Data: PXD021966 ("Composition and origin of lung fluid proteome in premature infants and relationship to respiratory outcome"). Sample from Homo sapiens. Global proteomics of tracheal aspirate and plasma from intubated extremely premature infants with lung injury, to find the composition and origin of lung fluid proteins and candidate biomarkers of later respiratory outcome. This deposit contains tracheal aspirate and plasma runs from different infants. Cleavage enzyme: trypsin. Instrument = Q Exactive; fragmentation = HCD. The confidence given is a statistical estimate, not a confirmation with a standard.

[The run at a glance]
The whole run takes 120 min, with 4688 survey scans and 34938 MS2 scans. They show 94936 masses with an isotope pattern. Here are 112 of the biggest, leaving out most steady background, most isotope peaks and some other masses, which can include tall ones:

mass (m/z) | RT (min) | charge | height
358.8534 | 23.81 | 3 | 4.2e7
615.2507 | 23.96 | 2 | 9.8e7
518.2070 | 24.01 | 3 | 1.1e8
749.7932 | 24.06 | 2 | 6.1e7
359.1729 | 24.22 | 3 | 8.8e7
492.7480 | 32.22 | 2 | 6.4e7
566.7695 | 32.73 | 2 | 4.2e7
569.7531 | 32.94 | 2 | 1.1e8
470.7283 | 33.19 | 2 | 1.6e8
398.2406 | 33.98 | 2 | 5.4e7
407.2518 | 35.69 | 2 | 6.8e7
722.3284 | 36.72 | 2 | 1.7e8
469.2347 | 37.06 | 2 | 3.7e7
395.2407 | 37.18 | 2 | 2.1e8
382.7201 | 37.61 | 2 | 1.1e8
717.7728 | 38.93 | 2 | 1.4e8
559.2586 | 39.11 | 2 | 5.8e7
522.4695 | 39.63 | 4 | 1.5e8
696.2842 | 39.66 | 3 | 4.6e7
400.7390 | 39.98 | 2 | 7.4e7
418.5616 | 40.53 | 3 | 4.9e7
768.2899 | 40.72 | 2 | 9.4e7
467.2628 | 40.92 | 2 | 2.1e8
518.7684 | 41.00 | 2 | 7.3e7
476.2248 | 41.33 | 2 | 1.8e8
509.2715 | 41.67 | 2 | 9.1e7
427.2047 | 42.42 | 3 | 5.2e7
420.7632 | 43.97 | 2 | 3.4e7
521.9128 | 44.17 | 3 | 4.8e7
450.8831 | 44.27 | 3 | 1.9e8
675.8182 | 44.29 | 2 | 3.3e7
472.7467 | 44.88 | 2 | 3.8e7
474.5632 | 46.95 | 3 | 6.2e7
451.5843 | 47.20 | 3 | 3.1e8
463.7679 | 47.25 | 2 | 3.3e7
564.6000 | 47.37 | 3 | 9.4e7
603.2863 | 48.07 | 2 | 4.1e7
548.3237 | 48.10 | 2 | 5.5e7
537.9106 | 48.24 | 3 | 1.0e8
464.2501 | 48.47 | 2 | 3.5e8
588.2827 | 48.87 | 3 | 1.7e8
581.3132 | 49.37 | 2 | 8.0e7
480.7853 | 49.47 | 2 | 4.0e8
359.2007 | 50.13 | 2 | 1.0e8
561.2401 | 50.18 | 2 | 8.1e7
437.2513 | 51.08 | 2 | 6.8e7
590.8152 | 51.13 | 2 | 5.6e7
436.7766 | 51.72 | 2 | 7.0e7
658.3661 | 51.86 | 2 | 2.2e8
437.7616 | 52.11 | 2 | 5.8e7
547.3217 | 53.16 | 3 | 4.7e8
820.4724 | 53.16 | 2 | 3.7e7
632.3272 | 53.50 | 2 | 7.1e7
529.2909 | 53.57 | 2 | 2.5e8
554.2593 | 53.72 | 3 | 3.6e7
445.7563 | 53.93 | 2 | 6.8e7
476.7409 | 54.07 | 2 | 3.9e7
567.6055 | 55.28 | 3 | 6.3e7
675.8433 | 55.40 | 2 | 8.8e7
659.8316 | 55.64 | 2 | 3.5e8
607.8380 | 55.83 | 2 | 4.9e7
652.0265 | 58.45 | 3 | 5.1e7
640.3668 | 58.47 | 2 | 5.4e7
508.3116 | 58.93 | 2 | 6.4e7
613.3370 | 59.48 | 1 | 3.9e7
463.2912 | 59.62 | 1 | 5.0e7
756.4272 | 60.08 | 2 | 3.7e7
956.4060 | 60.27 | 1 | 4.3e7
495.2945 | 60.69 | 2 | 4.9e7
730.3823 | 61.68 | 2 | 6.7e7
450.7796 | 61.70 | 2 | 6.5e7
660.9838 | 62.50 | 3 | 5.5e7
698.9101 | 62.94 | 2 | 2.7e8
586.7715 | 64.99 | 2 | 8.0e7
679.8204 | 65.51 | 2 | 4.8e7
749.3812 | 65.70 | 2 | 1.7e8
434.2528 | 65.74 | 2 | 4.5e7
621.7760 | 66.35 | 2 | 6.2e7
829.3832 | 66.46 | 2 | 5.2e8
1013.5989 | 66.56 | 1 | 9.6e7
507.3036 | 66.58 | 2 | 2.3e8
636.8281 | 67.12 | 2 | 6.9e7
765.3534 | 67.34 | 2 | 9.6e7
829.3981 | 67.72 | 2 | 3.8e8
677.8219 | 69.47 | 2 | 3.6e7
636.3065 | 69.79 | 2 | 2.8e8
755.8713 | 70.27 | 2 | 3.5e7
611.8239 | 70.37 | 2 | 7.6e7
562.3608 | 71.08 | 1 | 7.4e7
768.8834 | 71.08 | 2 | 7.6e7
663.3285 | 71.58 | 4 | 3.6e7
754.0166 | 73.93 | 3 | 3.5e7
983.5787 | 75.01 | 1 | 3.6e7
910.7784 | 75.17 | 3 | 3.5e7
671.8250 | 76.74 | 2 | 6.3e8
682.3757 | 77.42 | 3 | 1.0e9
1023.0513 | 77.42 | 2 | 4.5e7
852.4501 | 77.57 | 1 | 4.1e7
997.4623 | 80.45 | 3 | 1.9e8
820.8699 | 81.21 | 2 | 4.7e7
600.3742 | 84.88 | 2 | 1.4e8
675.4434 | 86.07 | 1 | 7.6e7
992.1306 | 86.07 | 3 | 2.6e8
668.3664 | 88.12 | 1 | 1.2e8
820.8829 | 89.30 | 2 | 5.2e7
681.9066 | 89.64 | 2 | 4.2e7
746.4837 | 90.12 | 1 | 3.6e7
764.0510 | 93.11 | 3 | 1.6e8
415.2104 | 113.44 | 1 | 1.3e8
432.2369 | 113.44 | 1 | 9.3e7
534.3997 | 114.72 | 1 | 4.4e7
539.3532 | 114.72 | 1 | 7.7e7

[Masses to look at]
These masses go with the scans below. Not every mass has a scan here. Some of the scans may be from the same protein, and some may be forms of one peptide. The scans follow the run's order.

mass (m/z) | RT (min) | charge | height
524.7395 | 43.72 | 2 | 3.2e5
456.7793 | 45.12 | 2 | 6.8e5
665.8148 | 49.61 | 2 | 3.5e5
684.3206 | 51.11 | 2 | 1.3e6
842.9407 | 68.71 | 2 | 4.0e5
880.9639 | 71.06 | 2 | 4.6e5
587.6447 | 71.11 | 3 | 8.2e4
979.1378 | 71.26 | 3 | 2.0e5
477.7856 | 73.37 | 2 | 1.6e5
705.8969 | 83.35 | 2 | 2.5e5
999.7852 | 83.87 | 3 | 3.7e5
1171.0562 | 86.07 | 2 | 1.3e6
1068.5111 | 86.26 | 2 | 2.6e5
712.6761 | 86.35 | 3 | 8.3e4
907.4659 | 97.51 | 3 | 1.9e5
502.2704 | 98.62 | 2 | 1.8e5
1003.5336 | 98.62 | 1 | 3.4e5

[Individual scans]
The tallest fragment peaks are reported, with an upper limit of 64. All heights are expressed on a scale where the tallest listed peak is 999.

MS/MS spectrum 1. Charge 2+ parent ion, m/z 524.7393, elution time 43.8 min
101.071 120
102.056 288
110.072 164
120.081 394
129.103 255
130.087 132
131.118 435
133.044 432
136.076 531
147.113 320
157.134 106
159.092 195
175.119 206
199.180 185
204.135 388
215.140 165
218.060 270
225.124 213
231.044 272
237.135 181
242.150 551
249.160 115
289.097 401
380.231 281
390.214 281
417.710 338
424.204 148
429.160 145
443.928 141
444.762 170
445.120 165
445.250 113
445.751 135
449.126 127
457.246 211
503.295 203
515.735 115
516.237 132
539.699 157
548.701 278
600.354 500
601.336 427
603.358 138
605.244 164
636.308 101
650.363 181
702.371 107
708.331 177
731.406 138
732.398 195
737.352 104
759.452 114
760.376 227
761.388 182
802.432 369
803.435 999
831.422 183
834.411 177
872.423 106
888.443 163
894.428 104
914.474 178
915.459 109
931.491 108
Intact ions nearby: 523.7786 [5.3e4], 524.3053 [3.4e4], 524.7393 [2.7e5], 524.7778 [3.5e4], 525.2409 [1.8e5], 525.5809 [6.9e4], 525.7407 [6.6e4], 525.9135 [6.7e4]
ID: C[Carbamidomethyl]GAC[Carbamidomethyl]PLWGK (almost certain)
Source protein: Complement component C7 (C7, P10643)
Assignments: 129.103 -> y1-H2O, 130.087 -> y1-NH3, 133.044 -> a1, 147.113 -> y1, 159.092 -> immonium W, 204.135 -> y2, 218.060 -> b2, 289.097 -> b3, 390.214 -> y3, 449.126 -> b4, 503.295 -> y4, 515.735 -> p-H2O++, 516.237 -> p-H2O++ 13C, 600.354 -> y5, 760.376 -> y6, 831.422 -> y7, 888.443 -> y8

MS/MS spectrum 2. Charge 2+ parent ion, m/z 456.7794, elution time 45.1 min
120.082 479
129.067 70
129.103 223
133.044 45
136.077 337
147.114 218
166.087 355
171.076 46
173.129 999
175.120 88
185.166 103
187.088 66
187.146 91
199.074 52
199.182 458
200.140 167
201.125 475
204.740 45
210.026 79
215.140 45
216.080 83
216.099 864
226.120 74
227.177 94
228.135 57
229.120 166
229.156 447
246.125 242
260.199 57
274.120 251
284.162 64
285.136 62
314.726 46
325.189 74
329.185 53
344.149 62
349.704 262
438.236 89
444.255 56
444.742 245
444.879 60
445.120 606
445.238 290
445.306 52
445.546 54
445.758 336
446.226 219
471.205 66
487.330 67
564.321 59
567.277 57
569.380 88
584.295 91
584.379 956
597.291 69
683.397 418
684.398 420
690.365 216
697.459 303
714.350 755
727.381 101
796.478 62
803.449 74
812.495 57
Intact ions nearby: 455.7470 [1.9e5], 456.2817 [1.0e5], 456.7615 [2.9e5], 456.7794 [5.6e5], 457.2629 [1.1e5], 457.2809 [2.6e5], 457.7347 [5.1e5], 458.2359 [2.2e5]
ID: TNLPQVIK (almost certain)
Source protein: Complement component C7 (C7, P10643)
Assignments: 129.103 -> y1-H2O, 147.114 -> y1, 199.074 -> b2-NH3, 216.099 -> b2, 260.199 -> y2, 329.185 -> b3, 487.330 -> y4, 584.379 -> y5, 697.459 -> y6

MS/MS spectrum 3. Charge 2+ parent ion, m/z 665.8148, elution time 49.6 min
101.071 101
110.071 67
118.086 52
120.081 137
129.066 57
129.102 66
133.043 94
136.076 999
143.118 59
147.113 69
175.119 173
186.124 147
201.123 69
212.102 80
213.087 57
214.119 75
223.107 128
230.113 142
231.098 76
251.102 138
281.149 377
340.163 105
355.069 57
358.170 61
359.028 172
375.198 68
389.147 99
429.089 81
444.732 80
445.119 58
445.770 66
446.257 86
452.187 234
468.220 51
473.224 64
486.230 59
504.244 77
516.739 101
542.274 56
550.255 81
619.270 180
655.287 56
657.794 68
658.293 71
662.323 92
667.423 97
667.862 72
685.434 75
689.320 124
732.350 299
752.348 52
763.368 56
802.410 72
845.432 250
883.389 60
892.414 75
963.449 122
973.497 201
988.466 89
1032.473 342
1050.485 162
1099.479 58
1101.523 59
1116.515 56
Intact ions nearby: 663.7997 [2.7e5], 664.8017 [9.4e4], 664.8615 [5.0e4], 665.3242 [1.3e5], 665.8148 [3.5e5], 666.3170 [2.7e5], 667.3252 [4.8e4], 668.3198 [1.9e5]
ID: ADHQPLTEASYV (almost certain)
Source protein: Small ribosomal subunit protein uS2B (RPSA2, A0A8I5KQE6) (or a close relative)
Assignments: 101.071 -> immonium Q, 110.071 -> immonium H, 118.086 -> y1, 136.076 -> immonium Y, 281.149 -> y2, 452.187 -> b4, 473.224 -> b9-H2O++, 516.739 -> b10-H2O++, 550.255 -> y5-H2O, 662.323 -> b6, 763.368 -> b7, 892.414 -> b8, 963.449 -> b9, 1032.473 -> b10-H2O, 1050.485 -> b10

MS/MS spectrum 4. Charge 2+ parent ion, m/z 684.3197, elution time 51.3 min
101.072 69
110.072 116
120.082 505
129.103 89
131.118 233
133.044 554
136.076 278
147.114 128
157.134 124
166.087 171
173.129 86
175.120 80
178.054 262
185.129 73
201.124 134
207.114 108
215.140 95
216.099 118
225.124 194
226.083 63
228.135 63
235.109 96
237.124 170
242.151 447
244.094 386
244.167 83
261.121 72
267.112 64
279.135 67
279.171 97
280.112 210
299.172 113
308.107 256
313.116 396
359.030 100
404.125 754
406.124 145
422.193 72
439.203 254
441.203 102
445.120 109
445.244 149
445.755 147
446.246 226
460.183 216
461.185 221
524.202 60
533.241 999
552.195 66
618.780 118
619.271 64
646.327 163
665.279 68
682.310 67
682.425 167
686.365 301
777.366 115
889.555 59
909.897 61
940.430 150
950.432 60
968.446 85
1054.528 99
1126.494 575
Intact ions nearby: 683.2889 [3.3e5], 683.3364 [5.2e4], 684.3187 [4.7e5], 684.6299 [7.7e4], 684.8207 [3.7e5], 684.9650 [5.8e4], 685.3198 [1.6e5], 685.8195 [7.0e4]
ID: IQGEYMIPC[Carbamidomethyl]EK (almost certain)
Source protein: Cathepsin D (CTSD, P07339)
Assignments: 101.072 -> immonium Q, 129.103 -> y1-H2O, 133.044 -> immonium C(cam), 136.076 -> immonium Y, 147.114 -> y1, 225.124 -> b2-NH3, 242.151 -> b2, 299.172 -> b3, 533.241 -> y4, 618.780 -> y10-H2O++, 619.271 -> y10-NH3++, 646.327 -> y5, 777.366 -> y6, 940.430 -> y7, 1126.494 -> y9

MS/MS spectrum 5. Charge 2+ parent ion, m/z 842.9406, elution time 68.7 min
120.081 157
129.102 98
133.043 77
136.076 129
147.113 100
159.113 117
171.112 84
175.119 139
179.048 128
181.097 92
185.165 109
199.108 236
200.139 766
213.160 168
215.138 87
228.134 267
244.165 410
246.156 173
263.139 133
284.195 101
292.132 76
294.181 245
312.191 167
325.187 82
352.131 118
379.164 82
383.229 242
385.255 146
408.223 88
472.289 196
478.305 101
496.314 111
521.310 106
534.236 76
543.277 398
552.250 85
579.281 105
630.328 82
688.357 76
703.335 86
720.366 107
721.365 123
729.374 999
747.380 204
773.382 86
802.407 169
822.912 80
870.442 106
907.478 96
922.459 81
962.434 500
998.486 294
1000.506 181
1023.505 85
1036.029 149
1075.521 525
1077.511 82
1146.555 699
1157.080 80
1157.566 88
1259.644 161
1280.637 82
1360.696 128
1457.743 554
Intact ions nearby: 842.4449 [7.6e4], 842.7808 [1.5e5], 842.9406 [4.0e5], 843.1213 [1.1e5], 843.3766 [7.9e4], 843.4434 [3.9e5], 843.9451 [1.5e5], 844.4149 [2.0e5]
ID: NLPTIALC[Carbamidomethyl]NTDSPLR (almost certain)
Source protein: Small ribosomal subunit protein uS2B (RPSA2, A0A8I5KQE6) (or a close relative)
Assignments: 133.043 -> immonium C(cam), 171.112 -> int PT-CO, 175.119 -> y1, 181.097 -> int PT-H2O, 199.108 -> int PT, 200.139 -> a2, 215.138 -> int TI, 228.134 -> b2, 294.181 -> int LPT-H2O, 312.191 -> int LPT, 325.187 -> b3, 383.229 -> int PTIA, 385.255 -> y3, 408.223 -> b4-H2O, 472.289 -> y4, 496.314 -> int PTIAL, 521.310 -> b5-H2O, 630.328 -> y11++, 688.357 -> y6, 720.366 -> y13-H2O++, 729.374 -> y13++, 802.407 -> y7, 962.434 -> y8, 1075.521 -> y9, 1146.555 -> y10, 1259.644 -> y11, 1360.696 -> y12, 1457.743 -> y13

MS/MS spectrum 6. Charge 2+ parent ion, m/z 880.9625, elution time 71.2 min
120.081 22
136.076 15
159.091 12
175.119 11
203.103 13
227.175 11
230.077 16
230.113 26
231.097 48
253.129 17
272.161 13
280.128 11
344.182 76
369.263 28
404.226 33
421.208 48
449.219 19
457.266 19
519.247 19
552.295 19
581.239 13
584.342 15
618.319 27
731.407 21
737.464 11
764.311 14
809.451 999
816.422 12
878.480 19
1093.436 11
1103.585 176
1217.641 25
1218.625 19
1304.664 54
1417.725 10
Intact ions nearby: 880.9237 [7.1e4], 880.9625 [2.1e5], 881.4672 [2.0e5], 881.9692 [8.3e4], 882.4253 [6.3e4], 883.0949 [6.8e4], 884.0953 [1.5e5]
ID: TELLSNPQFIVDGATR (almost certain)
Source protein: Calpain-1 catalytic subunit (CAPN1, P07384)
Assignments: 120.081 -> immonium F, 175.119 -> y1, 203.103 -> a2, 230.113 -> int GAT, 231.097 -> b2, 344.182 -> b3, 404.226 -> y4, 457.266 -> b4, 519.247 -> y5, 552.295 -> y10++, 618.319 -> y6, 731.407 -> y7, 878.480 -> y8, 1103.585 -> y10, 1217.641 -> y11, 1304.664 -> y12, 1417.725 -> y13

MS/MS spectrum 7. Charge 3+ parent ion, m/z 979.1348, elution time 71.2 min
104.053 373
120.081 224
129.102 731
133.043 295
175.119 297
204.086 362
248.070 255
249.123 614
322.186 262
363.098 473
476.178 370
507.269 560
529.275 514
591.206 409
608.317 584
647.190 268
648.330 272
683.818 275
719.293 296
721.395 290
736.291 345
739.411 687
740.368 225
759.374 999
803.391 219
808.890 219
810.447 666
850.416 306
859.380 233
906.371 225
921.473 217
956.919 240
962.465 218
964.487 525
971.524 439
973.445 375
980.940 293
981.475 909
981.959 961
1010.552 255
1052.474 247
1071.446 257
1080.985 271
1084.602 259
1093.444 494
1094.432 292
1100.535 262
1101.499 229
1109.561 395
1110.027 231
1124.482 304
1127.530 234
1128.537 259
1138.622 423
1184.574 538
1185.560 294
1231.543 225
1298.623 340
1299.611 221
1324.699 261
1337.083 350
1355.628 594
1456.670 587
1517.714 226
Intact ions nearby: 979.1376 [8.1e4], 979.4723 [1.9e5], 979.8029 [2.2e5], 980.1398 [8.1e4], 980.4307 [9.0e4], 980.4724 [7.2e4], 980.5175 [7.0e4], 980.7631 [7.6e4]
ID: SC[Carbamidomethyl]DIDKPPPNIELTGNGYNELTGQFR (almost certain)
Source protein: Complement component C7 (C7, P10643)
Assignments: 120.081 -> immonium F, 133.043 -> immonium C(cam), 175.119 -> y1, 248.070 -> b2, 322.186 -> y2, 363.098 -> b3, 476.178 -> b4, 507.269 -> y4, 591.206 -> b5, 608.317 -> y5, 648.330 -> int PPPNIE, 683.818 -> b12++, 719.293 -> b6, 721.395 -> y6, 740.368 -> b13++, 964.487 -> y8, 973.445 -> p-NH3+++, 1100.535 -> y20-NH3++, 1124.482 -> b10, 1127.530 -> y9, 1128.537 -> y9 13C, 1184.574 -> y10, 1298.623 -> y11, 1355.628 -> y12, 1456.670 -> y13

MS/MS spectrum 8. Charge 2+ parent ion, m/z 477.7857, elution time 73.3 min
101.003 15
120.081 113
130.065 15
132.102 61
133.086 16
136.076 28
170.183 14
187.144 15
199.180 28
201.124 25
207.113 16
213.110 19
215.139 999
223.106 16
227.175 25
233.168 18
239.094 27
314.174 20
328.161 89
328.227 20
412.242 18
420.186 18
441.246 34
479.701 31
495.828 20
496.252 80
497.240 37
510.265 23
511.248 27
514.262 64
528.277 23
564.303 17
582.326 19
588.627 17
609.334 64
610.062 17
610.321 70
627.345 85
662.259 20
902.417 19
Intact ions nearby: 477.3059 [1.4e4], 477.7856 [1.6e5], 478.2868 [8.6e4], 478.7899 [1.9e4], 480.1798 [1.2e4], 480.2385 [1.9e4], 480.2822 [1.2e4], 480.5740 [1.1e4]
ID: ISVNNVLPV (almost certain)
Source protein: Cathepsin D (CTSD, P07339)
Assignments: 201.124 -> b2, 215.139 -> y2, 328.161 -> int VNN, 328.227 -> y3, 441.246 -> int NNVL, 510.265 -> b5-H2O, 511.248 -> b5-NH3, 528.277 -> b5, 609.334 -> b6-H2O, 610.321 -> b6-NH3, 627.345 -> b6

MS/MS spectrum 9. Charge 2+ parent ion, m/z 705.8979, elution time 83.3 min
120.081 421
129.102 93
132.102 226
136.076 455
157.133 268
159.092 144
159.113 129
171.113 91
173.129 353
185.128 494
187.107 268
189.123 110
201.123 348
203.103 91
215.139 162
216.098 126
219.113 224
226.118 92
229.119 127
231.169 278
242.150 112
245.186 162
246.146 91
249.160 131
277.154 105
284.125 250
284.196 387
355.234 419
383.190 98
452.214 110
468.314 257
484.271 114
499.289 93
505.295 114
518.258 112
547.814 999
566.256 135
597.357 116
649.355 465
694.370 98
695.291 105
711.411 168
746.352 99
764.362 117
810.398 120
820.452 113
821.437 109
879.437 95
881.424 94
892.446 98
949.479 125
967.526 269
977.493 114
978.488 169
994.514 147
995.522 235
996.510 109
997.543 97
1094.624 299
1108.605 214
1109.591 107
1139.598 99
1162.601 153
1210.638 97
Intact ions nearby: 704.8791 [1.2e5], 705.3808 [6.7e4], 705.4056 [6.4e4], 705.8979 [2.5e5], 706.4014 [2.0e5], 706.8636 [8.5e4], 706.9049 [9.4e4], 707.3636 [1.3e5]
ID: AIVAIENPADVSVI (almost certain)
Source protein: Small ribosomal subunit protein uS2B (RPSA2, A0A8I5KQE6) (or a close relative)
Assignments: 132.102 -> y1, 157.133 -> a2, 185.128 -> b2, 231.169 -> y2, 284.125 -> int PAD, 284.196 -> b3, 355.234 -> b4, 383.190 -> int PADV, 468.314 -> b5, 597.357 -> b6, 694.370 -> b7-NH3, 711.411 -> b7, 977.493 -> b10-NH3, 994.514 -> b10, 1109.591 -> y11-H2O, 1162.601 -> b12-H2O

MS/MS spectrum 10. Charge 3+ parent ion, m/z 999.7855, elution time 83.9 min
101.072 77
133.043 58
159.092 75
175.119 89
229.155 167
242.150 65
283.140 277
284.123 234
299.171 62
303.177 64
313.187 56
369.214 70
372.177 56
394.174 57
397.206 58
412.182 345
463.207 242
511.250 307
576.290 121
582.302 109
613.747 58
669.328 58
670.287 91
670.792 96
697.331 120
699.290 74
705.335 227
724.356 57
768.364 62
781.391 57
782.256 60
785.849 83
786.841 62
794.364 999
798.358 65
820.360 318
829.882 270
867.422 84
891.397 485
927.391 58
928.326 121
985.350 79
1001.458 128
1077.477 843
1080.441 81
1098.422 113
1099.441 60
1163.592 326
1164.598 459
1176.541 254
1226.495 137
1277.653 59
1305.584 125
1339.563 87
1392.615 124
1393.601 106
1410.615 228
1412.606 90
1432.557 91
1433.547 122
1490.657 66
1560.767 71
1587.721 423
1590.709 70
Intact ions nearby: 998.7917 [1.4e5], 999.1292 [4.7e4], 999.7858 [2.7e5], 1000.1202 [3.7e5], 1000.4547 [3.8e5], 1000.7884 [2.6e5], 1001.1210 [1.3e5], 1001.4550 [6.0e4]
ID: unassigned

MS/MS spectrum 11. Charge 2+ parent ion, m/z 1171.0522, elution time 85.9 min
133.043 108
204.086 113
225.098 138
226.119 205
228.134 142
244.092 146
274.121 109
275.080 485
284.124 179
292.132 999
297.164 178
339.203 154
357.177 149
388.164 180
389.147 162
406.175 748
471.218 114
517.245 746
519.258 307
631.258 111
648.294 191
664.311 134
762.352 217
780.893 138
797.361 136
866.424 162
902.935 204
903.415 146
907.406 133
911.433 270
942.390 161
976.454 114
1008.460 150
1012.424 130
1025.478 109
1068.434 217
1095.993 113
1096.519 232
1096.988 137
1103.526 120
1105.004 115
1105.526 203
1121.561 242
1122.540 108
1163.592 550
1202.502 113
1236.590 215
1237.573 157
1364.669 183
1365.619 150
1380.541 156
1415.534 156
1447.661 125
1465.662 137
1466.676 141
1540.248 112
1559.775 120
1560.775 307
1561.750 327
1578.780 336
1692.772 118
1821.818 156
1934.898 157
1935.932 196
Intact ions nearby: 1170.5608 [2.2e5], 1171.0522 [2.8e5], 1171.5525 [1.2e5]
ID: EENVGLHQTLDQ[Deamidated]TLNELNC[Carbamidomethyl]I (about even); or EEN[Deamidated]VGLHQTLDQTLNELNC[Carbamidomethyl]I (less likely); or EENVGLHQ[Deamidated]TLDQTLNELNC[Carbamidomethyl]I (less likely)
Too few site-determining ions to place the modification firmly.
Source protein: Tropomyosin alpha-4 chain (TPM4, P67936)
Assignments (best match): 133.043 -> immonium C(cam), 274.121 -> y2-H2O, 292.132 -> y2, 357.177 -> int LNE, 388.164 -> y3-H2O, 389.147 -> y3-NH3, 406.175 -> y3, 471.218 -> int NELN, 519.258 -> y4, 648.294 -> y5, 762.352 -> y6, 902.935 -> b16-H2O++, 903.415 -> b16-NH3++, 1008.460 -> b9, 1025.478 -> b18++, 1096.519 -> b19-H2O++, 1096.988 -> b19-NH3++, 1105.526 -> y9, 1121.561 -> b10, 1236.590 -> b11, 1365.619 -> b12, 1466.676 -> b13, 1561.750 -> b14-H2O, 1935.932 -> b17

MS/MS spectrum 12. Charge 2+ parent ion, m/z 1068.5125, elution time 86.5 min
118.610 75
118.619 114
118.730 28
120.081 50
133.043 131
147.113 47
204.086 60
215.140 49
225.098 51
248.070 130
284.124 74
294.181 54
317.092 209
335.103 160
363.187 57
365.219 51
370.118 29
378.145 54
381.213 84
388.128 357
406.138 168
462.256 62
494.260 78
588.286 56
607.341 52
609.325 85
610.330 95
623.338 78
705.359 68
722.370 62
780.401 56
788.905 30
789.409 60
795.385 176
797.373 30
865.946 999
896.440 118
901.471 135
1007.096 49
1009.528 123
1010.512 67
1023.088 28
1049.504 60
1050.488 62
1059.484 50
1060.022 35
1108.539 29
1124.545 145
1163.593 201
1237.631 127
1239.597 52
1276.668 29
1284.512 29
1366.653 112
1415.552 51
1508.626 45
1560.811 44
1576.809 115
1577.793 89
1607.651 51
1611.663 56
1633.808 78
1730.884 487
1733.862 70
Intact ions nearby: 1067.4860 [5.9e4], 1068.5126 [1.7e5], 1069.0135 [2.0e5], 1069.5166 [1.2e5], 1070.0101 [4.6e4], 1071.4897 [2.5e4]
ID: C[Carbamidomethyl]SSAPGPLELDLTGDLESFK (almost certain)
Source protein: Rho GDP-dissociation inhibitor 1 (ARHGDIA, P52565)
Assignments: 120.081 -> immonium F, 133.043 -> a1, 147.113 -> y1, 215.140 -> int LT, 248.070 -> b2, 294.181 -> y2, 317.092 -> b3-H2O, 335.103 -> b3, 365.219 -> int PGPL, 378.145 -> a4, 381.213 -> y3, 388.128 -> b4-H2O, 406.138 -> b4, 494.260 -> int PGPLE, 607.341 -> int PGPLEL, 623.338 -> y5, 780.401 -> y14-NH3++, 788.905 -> y14++, 795.385 -> y7, 865.946 -> y16++, 896.440 -> y8, 901.471 -> y17++, 1009.528 -> y9, 1124.545 -> y10, 1237.631 -> y11, 1366.653 -> y12, 1576.809 -> y14, 1633.808 -> y15, 1730.884 -> y16

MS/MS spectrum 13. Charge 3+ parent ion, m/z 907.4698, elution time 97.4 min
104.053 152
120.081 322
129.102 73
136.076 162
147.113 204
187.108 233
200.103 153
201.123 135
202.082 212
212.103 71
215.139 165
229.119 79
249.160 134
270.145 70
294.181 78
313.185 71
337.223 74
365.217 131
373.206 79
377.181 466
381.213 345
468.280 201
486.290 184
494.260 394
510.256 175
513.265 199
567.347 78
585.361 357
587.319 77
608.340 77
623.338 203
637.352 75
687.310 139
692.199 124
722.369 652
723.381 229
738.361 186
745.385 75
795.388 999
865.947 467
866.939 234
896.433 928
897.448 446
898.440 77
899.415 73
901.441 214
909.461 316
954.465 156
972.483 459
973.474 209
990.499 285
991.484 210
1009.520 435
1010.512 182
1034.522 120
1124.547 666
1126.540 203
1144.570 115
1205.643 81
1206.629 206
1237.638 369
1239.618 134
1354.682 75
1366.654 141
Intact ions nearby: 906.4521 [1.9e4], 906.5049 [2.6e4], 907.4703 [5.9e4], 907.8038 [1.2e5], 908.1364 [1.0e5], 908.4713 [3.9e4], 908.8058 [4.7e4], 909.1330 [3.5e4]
Relative to scan 12, the neutral mass is about 584.38 Da heavier. The peaks in common include scan 12's y5, y7, y8, y9, y10, y11, y12 and y16++. Shifted by that mass: that scan's b4 to 990.499 (b10 here).
ID: TGLTLVC[Carbamidomethyl]SSAPGPLELDLTGDLESFK (highly likely)
Source protein: Rho GDP-dissociation inhibitor 1 (ARHGDIA, P52565)
Assignments: 120.081 -> immonium F, 129.102 -> y1-H2O, 147.113 -> y1, 201.123 -> int LD-CO, 215.139 -> int LT, 229.119 -> int LD, 294.181 -> y2, 365.217 -> int PGPL, 373.206 -> b4, 381.213 -> y3, 468.280 -> b5-H2O, 486.290 -> b5, 494.260 -> int PGPLE, 510.256 -> y4, 567.347 -> b6-H2O, 585.361 -> b6, 623.338 -> y5, 738.361 -> y6, 745.385 -> b7, 795.388 -> y7, 865.947 -> y16++, 896.433 -> y8, 901.441 -> p-H2O+++, 972.483 -> b10-H2O, 990.499 -> b10, 1009.520 -> y9, 1124.547 -> y10, 1126.540 -> b12-H2O, 1144.570 -> b12, 1237.638 -> y11, 1354.682 -> b14, 1366.654 -> y12

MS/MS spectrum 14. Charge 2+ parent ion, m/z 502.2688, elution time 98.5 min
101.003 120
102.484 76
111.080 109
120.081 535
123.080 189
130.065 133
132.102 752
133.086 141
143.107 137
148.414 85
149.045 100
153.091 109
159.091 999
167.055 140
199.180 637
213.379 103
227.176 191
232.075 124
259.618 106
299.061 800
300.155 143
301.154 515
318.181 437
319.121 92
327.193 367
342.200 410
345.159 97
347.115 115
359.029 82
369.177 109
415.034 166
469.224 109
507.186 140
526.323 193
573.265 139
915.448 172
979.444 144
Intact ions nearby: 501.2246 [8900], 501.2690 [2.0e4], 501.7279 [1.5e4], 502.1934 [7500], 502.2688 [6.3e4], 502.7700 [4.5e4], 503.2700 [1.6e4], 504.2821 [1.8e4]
ID: LLDIAC[Carbamidomethyl]WI (almost certain)
Source protein: Cathepsin D (CTSD, P07339)
Assignments: 132.102 -> y1, 159.091 -> immonium W, 199.180 -> a2, 227.176 -> b2, 232.075 -> int AC[Carbamidomethyl], 300.155 -> int DIA, 318.181 -> y2, 319.121 -> int C[Carbamidomethyl]W-CO, 342.200 -> b3, 345.159 -> int IAC[Carbamidomethyl], 347.115 -> int C[Carbamidomethyl]W, 526.323 -> b5

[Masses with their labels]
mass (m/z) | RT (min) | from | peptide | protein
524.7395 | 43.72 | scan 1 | C[Carbamidomethyl]GAC[Carbamidomethyl]PLWGK | C7
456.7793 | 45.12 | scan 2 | TNLPQVIK | C7
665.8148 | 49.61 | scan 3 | ADHQPLTEASYV | RPSA2 (or a close relative)
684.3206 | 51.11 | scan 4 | IQGEYMIPC[Carbamidomethyl]EK | CTSD
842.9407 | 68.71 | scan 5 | NLPTIALC[Carbamidomethyl]NTDSPLR | RPSA2 (or a close relative)
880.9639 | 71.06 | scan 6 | TELLSNPQFIVDGATR | CAPN1
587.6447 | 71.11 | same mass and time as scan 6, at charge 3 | TELLSNPQFIVDGATR | CAPN1
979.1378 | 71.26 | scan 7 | SC[Carbamidomethyl]DIDKPPPNIELTGNGYNELTGQFR | C7
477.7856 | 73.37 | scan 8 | ISVNNVLPV | CTSD
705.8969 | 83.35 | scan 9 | AIVAIENPADVSVI | RPSA2 (or a close relative)
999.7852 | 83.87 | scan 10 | no label | -
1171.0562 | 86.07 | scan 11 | EENVGLHQTLDQ[Deamidated]TLNELNC[Carbamidomethyl]I (site uncertain) | TPM4
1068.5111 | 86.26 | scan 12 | C[Carbamidomethyl]SSAPGPLELDLTGDLESFK | ARHGDIA
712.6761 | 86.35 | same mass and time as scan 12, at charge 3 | C[Carbamidomethyl]SSAPGPLELDLTGDLESFK | ARHGDIA
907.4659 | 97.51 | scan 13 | TGLTLVC[Carbamidomethyl]SSAPGPLELDLTGDLESFK | ARHGDIA
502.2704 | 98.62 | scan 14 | LLDIAC[Carbamidomethyl]WI | CTSD
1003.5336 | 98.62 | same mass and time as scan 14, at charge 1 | LLDIAC[Carbamidomethyl]WI | CTSD

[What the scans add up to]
- Scans 1, 2 and 7: 3 peptides of Complement component C7 (C7, P10643). These scans cover residues 127-152, 411-418 and 773-781 of its 843 residues.
- Scans 3, 5 and 9: 3 peptides of Small ribosomal subunit protein uS2B (RPSA2, A0A8I5KQE6). These scans cover residues 64-77 and 129-155 of its 295 residues. Each could also come from a close relative.
- Scans 4, 8 and 14: 3 peptides of Cathepsin D (CTSD, P07339). These scans cover residues 112-119, 206-214 and 321-331 of its 412 residues.
- Scans 12 and 13: 2 peptides of Rho GDP-dissociation inhibitor 1 (ARHGDIA, P52565). These scans cover residues 73-98 of its 204 residues.